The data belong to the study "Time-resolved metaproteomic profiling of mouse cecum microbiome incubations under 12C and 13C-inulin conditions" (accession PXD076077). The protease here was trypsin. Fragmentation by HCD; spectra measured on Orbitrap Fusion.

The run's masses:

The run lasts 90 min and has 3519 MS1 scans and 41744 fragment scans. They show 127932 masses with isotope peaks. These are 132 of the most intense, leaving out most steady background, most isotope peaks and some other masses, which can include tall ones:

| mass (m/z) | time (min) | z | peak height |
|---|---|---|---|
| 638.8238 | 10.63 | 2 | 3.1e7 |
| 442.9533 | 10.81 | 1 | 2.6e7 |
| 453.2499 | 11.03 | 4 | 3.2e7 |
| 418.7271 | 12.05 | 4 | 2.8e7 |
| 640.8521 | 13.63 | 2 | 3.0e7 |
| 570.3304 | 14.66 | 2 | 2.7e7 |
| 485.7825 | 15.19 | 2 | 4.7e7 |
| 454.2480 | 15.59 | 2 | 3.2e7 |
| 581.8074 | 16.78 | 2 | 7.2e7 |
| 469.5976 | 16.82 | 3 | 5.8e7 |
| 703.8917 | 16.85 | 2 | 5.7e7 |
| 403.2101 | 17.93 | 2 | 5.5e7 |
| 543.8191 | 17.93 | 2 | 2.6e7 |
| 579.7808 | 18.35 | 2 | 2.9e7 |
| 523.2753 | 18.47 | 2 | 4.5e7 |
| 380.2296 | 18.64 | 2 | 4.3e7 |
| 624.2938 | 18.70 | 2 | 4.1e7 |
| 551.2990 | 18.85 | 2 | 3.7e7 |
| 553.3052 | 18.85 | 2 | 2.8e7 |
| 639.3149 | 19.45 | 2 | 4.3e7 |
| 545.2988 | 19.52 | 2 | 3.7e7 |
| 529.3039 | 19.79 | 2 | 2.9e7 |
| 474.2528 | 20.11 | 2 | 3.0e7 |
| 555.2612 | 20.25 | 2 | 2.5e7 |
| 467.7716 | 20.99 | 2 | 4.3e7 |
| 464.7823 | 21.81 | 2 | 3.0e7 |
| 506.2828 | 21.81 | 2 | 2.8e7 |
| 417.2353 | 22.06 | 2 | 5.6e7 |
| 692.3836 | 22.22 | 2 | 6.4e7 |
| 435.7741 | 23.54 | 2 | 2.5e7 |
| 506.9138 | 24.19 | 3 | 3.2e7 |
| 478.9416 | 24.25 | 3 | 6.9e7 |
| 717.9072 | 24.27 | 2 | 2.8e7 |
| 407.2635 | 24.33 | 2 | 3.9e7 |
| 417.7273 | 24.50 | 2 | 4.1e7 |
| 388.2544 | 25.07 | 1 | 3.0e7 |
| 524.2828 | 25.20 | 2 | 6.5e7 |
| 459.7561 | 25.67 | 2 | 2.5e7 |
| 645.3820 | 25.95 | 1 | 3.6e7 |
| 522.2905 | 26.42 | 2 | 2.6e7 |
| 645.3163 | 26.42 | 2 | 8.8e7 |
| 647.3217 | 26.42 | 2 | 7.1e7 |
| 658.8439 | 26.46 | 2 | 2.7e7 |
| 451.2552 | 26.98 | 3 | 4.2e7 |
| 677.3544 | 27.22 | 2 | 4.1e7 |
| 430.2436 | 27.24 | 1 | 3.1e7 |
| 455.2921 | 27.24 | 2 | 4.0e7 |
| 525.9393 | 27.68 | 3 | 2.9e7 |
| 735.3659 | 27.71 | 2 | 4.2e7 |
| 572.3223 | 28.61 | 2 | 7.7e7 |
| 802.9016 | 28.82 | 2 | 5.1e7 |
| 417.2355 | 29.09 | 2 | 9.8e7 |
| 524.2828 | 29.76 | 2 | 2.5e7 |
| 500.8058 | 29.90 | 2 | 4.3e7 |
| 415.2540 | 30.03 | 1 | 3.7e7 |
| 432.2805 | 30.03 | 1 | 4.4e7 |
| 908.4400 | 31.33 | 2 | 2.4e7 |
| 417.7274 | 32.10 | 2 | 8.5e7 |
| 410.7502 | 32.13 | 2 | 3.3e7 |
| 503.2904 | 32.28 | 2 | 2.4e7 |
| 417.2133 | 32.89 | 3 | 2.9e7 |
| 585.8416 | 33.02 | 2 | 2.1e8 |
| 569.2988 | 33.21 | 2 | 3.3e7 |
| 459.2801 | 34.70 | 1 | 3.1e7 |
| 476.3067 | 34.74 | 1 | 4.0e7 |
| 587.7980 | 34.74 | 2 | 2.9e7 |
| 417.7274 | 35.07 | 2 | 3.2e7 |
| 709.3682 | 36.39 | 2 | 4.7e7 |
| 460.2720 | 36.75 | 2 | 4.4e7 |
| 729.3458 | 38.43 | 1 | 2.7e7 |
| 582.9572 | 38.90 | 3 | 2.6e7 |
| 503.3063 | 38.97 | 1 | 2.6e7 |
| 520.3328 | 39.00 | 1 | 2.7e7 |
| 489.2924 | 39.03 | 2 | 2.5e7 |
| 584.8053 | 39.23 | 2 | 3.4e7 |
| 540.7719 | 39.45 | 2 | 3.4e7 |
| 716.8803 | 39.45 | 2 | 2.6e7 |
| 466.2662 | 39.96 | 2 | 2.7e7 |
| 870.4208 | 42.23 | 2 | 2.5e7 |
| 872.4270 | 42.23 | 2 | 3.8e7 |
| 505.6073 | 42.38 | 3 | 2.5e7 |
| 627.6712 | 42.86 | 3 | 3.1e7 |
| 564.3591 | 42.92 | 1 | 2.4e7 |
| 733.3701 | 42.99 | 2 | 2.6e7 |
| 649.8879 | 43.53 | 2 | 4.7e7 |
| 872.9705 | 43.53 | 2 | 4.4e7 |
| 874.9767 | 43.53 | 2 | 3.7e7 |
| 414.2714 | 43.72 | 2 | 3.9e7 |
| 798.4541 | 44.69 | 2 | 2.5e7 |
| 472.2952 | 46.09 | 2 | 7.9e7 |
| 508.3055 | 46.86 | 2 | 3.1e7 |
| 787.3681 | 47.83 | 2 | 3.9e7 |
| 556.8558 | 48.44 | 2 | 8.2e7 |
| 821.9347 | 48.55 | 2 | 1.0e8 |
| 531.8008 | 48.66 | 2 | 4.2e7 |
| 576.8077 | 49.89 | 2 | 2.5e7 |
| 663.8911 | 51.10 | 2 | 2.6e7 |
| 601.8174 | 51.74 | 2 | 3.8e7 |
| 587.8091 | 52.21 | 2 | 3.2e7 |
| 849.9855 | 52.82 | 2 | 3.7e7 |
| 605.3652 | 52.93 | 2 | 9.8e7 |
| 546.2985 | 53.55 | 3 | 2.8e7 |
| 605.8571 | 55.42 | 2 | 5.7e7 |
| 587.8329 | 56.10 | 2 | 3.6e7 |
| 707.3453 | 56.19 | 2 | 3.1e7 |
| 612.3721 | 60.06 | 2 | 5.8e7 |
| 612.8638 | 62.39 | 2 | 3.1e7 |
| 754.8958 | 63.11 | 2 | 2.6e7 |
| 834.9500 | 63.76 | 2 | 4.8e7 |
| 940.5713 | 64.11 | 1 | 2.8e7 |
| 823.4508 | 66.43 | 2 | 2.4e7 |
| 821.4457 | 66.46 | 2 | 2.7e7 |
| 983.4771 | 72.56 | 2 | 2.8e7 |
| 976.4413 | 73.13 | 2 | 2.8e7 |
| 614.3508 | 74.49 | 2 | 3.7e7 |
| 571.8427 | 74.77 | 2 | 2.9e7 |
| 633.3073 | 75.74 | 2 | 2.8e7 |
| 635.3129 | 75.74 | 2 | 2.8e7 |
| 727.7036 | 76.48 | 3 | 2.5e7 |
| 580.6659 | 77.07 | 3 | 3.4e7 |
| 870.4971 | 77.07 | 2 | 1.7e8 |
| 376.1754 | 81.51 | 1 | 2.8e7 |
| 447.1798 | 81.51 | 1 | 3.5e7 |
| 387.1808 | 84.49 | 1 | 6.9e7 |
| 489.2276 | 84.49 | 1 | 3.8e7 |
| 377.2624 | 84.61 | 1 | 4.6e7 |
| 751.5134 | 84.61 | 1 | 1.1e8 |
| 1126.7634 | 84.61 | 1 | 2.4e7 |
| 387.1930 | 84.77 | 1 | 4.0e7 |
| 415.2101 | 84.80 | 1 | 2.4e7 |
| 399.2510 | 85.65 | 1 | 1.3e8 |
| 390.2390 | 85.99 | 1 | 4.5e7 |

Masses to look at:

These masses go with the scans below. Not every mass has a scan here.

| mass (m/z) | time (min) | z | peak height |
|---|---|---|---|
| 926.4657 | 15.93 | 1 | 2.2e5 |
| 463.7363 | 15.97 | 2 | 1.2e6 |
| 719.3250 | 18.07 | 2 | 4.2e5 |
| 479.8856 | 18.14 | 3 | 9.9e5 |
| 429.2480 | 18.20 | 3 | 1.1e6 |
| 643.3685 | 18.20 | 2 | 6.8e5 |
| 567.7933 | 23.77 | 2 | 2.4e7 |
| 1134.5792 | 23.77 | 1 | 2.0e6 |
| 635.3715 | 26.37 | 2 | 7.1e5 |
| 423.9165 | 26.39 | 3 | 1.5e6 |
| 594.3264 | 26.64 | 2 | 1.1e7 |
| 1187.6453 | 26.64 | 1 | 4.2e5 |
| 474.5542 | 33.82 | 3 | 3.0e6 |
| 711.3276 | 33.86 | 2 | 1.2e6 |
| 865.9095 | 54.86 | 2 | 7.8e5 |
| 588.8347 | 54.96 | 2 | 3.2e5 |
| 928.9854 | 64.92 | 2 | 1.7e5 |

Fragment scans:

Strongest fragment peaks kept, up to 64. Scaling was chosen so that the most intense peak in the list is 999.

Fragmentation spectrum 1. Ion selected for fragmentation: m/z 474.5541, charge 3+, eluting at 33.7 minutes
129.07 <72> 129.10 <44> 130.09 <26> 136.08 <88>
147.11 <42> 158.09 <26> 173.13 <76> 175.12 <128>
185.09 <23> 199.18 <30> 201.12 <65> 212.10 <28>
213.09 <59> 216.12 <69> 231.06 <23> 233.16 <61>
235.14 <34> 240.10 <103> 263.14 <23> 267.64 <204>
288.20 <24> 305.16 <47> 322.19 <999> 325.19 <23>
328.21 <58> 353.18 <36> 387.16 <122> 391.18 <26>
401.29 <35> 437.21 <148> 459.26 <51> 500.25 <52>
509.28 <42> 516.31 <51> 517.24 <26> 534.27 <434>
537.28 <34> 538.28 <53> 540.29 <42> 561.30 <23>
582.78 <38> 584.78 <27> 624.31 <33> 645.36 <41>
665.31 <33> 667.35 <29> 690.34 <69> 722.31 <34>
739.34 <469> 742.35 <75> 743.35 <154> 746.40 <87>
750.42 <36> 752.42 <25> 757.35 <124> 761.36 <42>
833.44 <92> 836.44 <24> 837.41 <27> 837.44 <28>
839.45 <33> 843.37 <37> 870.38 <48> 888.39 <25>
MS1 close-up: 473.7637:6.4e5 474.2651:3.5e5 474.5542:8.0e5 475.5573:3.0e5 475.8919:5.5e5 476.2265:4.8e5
Peptide call: EQLRDDMPDFR [99%]
Peak assignments: 322.19 (y2); 739.34 (b6-H2O); 534.27 (y4); 267.64 (y4++); 437.21 (y3); 175.12 (y1); 757.35 (b6); 387.16 (internal-RDD); 240.10 (b2-H2O); 213.09 (internal-PD); 500.25 (internal-LRDD); 870.38 (b7-H2O); 305.16 (y2-NH3); 509.28 (b4-H2O); 582.78 (y9++); 353.18 (b3-H2O); 624.31 (b5-H2O); 665.31 (y5); 517.24 (y4-NH3); 158.09 (y1-NH3); 888.39 (b7); 231.06 (internal-DD); 185.09 (internal-PD-CO)

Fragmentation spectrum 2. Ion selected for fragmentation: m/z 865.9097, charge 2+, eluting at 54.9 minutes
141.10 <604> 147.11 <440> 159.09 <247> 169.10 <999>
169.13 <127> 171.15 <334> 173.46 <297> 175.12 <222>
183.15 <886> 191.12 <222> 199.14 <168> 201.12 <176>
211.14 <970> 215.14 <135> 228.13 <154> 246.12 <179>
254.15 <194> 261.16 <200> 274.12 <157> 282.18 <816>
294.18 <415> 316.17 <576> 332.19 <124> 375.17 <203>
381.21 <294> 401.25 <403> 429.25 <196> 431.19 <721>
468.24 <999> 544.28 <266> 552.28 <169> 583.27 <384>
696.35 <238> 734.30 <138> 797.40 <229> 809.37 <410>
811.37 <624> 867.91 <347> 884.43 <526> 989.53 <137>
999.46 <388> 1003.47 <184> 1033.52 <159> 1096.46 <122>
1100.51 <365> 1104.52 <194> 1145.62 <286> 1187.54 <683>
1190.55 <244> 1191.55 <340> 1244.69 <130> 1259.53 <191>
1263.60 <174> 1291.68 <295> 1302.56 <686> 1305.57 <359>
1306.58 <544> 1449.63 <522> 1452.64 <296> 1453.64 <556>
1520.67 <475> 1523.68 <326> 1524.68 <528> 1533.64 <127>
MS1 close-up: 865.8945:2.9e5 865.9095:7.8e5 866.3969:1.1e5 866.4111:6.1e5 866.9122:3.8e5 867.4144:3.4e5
Peptide call: LPAFDSTDSTLDSSFK [99%]
Peak assignments: 169.10 (internal-PA); 468.24 (y4); 211.14 (b2); 183.15 (a2); 282.18 (b3); 431.19 (internal-PAFD); 1302.56 (y12); 1187.54 (y11); 141.10 (internal-PA-CO); 316.17 (internal-PAF); 884.43 (y8); 1449.63 (y13); 1520.67 (y14); 147.11 (y1); 294.18 (y2); 809.37 (y15++); 401.25 (a4); 999.46 (y9); 583.27 (y5); 1100.51 (y10); 381.21 (y3); 544.28 (b5); 696.35 (y6); 797.40 (y7); 429.25 (b4); 215.14 (internal-TL)

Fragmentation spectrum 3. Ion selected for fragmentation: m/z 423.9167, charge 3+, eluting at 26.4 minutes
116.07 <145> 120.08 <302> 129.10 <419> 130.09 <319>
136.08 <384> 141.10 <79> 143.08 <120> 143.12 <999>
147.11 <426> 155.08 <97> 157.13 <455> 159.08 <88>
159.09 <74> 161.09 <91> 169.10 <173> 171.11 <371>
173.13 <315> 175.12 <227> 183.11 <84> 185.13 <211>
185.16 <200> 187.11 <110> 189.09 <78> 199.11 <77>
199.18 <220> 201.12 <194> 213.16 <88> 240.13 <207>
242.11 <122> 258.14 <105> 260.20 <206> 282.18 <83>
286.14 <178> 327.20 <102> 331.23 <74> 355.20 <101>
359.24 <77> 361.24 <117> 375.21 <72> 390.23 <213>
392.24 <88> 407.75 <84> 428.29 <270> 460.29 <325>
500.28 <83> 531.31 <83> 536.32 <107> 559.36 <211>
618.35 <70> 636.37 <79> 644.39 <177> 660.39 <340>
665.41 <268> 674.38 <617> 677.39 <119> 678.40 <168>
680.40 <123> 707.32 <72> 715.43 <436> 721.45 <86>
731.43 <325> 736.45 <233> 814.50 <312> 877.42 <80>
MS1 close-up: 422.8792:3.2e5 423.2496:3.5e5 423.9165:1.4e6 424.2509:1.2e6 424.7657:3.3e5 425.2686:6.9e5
Peptide call: TPGSIVAIRPMK [99%]
Peak assignments: 715.43 (y6); 147.11 (y1); 129.10 (y1-H2O); 171.11 (a2); 130.09 (y1-NH3); 814.50 (y7); 390.23 (y11+++); 644.39 (y5); 536.32 (y10++); 407.75 (y7++); 531.31 (y4); 199.11 (b2); 375.21 (y3)

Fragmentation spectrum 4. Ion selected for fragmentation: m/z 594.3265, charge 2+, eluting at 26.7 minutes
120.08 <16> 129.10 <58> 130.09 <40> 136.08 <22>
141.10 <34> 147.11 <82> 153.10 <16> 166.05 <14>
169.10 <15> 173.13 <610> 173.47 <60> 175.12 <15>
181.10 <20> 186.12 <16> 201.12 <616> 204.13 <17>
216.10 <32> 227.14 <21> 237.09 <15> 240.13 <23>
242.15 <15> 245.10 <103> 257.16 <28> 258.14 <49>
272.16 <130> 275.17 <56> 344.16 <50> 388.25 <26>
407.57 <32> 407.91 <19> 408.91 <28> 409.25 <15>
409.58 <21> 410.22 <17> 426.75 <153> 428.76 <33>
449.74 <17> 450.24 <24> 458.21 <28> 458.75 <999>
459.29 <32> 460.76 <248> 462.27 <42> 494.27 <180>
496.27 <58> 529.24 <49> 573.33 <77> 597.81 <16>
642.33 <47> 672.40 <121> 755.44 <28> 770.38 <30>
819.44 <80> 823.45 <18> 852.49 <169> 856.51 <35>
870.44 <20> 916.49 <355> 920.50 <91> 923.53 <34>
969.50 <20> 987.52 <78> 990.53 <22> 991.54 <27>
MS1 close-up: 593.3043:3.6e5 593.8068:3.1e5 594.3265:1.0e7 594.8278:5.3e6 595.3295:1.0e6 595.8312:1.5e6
Peptide call: SLAPM[Oxidation]VNALQK [99%]
Peak assignments: 458.75 (y8++); 201.12 (b2); 173.13 (a2); 916.49 (y8); 494.27 (y9++); 852.49 (y8-CH4SO); 426.75 (y8-CH4SO++); 272.16 (b3); 672.40 (y6); 245.10 (internal-PM[Oxidation]); 147.11 (y1); 819.44 (y7); 987.52 (y9); 573.33 (y5); 129.10 (y1-H2O); 275.17 (y2); 344.16 (internal-PM[Oxidation]V); 258.14 (y2-NH3); 529.24 (internal-PM[Oxidation]VNA); 642.33 (internal-PM[Oxidation]VNAL); 462.27 (y9-CH4SO++); 130.09 (y1-NH3); 141.10 (internal-AP-CO); 923.53 (y9-CH4SO); 459.29 (y4); 257.16 (y2-H2O); 755.44 (y7-CH4SO); 458.21 (internal-PM[Oxidation]VN); 388.25 (y3); 450.24 (y8-NH3++); 410.22 (y7++); 169.10 (internal-AP); 242.15 (internal-LQ)

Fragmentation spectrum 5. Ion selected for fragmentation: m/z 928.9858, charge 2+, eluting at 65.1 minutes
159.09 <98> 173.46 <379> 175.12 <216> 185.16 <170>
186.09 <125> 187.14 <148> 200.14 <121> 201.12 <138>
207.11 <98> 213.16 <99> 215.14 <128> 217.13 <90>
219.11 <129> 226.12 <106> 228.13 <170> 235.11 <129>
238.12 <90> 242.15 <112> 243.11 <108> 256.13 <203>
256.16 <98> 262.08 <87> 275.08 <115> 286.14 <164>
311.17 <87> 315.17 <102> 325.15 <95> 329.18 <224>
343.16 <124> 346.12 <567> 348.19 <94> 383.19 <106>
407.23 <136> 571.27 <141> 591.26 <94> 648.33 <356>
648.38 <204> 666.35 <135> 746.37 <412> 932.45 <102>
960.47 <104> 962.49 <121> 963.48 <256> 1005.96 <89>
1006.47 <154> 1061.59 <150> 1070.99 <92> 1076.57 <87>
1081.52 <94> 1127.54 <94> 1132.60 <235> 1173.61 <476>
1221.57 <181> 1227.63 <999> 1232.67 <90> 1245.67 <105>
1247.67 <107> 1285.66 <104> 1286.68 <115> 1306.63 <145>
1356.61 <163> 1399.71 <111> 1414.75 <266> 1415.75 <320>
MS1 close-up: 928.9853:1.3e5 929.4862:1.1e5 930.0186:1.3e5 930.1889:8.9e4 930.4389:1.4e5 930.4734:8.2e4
Peptide call: GDLGVEIPAEEVPYLQK [99%]
Peak assignments: 1173.61 (y10); 1415.75 (y12); 963.48 (b10-H2O); 648.38 (y5); 286.14 (b3); 1306.63 (b13); 571.27 (b6); 666.35 (b7-H2O); 343.16 (b4); 1286.68 (y11); 315.17 (a4); 325.15 (b4-H2O); 1076.57 (y9)

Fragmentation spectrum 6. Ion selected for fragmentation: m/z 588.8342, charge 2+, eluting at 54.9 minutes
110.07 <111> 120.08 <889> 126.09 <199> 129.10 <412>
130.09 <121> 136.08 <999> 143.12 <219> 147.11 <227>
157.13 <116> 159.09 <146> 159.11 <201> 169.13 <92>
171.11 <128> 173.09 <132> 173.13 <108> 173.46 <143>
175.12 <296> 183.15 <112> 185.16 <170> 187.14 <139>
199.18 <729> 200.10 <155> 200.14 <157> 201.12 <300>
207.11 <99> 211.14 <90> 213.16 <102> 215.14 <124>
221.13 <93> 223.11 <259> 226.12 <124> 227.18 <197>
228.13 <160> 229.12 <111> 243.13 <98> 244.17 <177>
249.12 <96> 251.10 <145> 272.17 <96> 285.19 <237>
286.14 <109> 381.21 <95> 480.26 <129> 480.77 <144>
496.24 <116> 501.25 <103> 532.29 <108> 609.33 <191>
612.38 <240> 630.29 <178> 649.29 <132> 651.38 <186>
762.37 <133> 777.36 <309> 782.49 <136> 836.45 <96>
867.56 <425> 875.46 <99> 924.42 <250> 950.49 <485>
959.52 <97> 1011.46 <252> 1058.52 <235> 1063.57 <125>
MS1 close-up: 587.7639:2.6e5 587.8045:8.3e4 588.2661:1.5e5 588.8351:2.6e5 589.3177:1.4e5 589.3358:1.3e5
Peptide call: IINNILDFSK [99%]
Peak assignments: 120.08 (imm. F); 199.18 (a2); 950.49 (y8); 129.10 (y1-H2O); 147.11 (y1); 227.18 (b2); 609.33 (y5); 1063.57 (y9); 130.09 (y1-NH3); 496.24 (y4); 532.29 (y9++); 836.45 (y7); 381.21 (y3)
Probable co-eluting peptide: YSFFEYYR/2 at m/z 587.76, with 175.12 (y1); 251.10 (b2); 501.25 (y3); 630.29 (y4); 777.36 (y5); 924.42 (y6); 1011.46 (y7)

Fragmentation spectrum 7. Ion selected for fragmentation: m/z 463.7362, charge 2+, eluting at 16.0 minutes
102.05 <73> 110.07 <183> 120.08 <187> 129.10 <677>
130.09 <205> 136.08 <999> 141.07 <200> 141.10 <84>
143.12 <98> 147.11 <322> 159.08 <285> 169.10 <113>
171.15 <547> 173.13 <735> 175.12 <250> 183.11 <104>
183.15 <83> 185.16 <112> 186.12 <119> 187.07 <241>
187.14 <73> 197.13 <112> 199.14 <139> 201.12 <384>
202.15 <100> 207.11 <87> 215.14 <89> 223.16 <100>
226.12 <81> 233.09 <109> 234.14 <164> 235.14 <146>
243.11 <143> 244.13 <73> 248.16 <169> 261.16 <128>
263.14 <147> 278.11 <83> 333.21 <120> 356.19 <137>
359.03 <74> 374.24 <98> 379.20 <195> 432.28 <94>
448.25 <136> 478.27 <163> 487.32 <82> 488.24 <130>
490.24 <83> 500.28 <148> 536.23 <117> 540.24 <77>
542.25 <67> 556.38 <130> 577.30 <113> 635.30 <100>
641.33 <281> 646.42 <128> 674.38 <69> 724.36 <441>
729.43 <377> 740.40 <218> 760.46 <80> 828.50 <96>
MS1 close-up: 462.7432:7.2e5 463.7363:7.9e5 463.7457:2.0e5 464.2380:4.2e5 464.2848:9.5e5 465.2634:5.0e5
Peptide call: GEVYVMTK [99%]
Peak assignments: 136.08 (imm. Y); 129.10 (y1-H2O); 147.11 (y1); 159.08 (a2); 641.33 (y5); 187.07 (b2); 740.40 (y6); 130.09 (y1-NH3); 379.20 (y3); 248.16 (y2); 478.27 (y4); 102.05 (imm. E)

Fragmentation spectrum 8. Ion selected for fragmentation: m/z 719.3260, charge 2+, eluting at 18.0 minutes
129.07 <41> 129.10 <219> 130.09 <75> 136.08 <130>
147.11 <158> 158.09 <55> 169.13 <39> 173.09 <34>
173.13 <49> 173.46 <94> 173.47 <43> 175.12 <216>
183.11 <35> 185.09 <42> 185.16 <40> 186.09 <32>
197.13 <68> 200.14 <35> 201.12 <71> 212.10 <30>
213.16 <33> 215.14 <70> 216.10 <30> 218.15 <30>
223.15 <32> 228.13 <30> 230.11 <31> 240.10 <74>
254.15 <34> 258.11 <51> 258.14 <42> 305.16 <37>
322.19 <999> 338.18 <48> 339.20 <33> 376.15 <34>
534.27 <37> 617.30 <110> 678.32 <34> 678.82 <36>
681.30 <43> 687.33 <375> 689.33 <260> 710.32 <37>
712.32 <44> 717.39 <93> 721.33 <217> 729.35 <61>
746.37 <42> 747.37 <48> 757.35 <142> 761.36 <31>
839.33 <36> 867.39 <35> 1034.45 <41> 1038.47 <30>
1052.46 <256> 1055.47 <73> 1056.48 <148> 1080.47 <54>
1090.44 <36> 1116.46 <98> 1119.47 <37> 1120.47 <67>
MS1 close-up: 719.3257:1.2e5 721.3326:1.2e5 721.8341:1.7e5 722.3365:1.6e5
Relative to scan 1, this peptide measures about 16.00 Da heavier. Recurring here: that scan's b6, y1, y2 and y4. Shifted by that mass: that scan's y5 to 681.30.
Peptide call: EQLRDDM[Oxidation]PDFR [99%]
Peak assignments: 322.19 (y2); 687.33 (parent-CH4SO++); 1052.46 (b9-CH4SO); 175.12 (y1); 757.35 (b6); 617.30 (y5-CH4SO); 1116.46 (b9); 240.10 (b2-H2O); 729.35 (a6); 158.09 (y1-NH3); 258.11 (b2); 681.30 (y5); 710.32 (parent-H2O++); 534.27 (y4); 305.16 (y2-NH3); 230.11 (a2)

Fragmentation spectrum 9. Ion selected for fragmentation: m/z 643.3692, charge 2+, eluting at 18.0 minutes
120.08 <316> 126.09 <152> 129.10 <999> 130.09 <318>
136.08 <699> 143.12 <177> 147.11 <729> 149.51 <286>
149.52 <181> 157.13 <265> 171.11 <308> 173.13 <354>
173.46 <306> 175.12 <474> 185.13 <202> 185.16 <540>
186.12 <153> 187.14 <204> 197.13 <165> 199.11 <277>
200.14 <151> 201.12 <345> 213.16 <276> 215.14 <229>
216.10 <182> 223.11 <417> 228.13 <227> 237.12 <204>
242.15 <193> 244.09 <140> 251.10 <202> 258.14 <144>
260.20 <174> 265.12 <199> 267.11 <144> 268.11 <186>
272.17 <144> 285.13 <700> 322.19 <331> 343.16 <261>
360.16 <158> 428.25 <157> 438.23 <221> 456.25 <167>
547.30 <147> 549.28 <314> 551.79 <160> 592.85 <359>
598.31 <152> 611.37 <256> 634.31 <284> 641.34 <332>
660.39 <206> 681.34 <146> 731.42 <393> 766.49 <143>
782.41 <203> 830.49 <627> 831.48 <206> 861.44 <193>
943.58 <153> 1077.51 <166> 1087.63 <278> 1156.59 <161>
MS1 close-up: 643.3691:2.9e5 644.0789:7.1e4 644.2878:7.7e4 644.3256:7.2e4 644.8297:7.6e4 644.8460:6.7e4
Against scan 3, this peptide measures about 16.00 Da heavier. The peaks in common include that scan's b2 and y1. Shifted by that mass: scan 3's y4 to 547.30, y5 to 660.39, y6 to 731.42, y7 to 830.49.
Peptide call: TPGSIVAIRPM[Oxidation]K [99%]
Peak assignments: 129.10 (y1-H2O); 147.11 (y1); 830.49 (y7); 731.42 (y6); 592.85 (y11++); 130.09 (y1-NH3); 171.11 (a2); 1087.63 (y10); 199.11 (b2); 343.16 (b4); 611.37 (parent-CH4SO++); 228.13 (a3); 438.23 (b5-H2O); 660.39 (y5); 456.25 (b5); 428.25 (a5); 943.58 (y8); 547.30 (y4); 258.14 (internal-GSI); 766.49 (y7-CH4SO)

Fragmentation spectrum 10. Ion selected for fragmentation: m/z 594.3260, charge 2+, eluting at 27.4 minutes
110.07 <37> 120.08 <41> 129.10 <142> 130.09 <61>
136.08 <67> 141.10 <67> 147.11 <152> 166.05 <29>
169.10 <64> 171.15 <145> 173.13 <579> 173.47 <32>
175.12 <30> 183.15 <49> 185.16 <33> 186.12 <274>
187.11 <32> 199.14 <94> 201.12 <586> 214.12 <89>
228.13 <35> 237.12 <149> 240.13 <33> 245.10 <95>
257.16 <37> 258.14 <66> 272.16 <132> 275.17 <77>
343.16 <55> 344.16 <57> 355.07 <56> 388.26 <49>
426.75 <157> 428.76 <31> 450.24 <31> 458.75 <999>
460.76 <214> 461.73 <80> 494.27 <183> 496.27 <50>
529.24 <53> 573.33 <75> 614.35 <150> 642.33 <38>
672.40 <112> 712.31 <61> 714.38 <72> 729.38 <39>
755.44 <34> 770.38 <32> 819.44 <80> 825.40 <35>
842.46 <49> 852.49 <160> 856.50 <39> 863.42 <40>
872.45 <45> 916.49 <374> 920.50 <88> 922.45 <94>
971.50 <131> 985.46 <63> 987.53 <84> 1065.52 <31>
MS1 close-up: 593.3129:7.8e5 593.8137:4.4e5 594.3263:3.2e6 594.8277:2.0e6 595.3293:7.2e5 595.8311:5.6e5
The same precursor as scan 4. The peaks in common include that scan's y3, y5, y6, y7, y8, y8++, y9 and y9++.
Peptide call: SLAPM[Oxidation]VNALQK [99%]
Peak assignments: 458.75 (y8++); 201.12 (b2); 173.13 (a2); 916.49 (y8); 186.12 (internal-VN-CO); 494.27 (y9++); 852.49 (y8-CH4SO); 426.75 (y8-CH4SO++); 147.11 (y1); 129.10 (y1-H2O); 272.16 (b3); 672.40 (y6); 245.10 (internal-PM[Oxidation]); 214.12 (internal-VN); 987.53 (y9); 819.44 (y7); 275.17 (y2); 573.33 (y5); 141.10 (internal-AP-CO); 258.14 (y2-NH3); 169.10 (internal-AP); 130.09 (y1-NH3); 344.16 (internal-PM[Oxidation]V); 529.24 (internal-PM[Oxidation]VNA); 388.26 (y3); 642.33 (internal-PM[Oxidation]VNAL); 257.16 (y2-H2O); 755.44 (y7-CH4SO); 450.24 (y8-NH3++)

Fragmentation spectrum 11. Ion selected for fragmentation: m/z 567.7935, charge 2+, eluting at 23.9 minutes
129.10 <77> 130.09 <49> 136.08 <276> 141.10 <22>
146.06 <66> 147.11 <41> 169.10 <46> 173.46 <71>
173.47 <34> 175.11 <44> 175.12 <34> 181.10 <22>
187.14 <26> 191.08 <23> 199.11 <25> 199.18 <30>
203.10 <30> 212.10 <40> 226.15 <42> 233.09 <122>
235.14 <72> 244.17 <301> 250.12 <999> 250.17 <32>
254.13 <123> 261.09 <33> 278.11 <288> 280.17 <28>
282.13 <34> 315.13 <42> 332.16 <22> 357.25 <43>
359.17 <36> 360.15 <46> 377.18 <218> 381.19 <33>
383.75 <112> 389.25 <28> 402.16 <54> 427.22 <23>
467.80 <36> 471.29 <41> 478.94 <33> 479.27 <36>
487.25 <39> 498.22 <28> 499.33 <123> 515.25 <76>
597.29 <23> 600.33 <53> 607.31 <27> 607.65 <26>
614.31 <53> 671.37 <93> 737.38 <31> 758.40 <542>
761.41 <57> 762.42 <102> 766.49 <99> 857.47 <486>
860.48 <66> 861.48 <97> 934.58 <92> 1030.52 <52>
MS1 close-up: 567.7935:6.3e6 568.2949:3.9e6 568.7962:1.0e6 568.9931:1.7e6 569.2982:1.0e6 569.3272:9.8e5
Peptide call: NYVSAENLPK [99%]
Peak assignments: 250.12 (a2); 758.40 (y7); 857.47 (y8); 244.17 (y2); 278.11 (b2); 136.08 (imm. Y); 377.18 (b3); 671.37 (y6); 129.10 (y1-H2O); 402.16 (internal-SAEN); 600.33 (y5); 130.09 (y1-NH3); 360.15 (b3-NH3); 357.25 (y3); 226.15 (y2-H2O); 315.13 (internal-AEN); 147.11 (y1); 471.29 (y4); 359.17 (b3-H2O); 261.09 (b2-NH3)

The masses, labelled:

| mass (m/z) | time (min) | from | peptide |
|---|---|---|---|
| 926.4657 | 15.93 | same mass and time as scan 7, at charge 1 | GEVYVMTK |
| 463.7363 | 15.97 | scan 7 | GEVYVMTK |
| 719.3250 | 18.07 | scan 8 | EQLRDDM[Oxidation]PDFR |
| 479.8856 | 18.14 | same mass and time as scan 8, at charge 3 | EQLRDDM[Oxidation]PDFR |
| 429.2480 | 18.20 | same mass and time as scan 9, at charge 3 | TPGSIVAIRPM[Oxidation]K |
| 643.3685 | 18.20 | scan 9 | TPGSIVAIRPM[Oxidation]K |
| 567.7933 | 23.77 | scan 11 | NYVSAENLPK |
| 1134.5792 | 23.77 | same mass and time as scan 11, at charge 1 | NYVSAENLPK |
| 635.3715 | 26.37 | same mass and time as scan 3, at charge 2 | TPGSIVAIRPMK |
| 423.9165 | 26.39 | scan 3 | TPGSIVAIRPMK |
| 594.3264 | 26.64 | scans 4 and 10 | SLAPM[Oxidation]VNALQK |
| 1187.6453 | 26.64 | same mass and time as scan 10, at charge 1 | SLAPM[Oxidation]VNALQK |
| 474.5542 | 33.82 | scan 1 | EQLRDDMPDFR |
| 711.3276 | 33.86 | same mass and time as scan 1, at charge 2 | EQLRDDMPDFR |
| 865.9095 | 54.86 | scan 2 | LPAFDSTDSTLDSSFK |
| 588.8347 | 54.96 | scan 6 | IINNILDFSK |
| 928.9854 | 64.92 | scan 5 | GDLGVEIPAEEVPYLQK |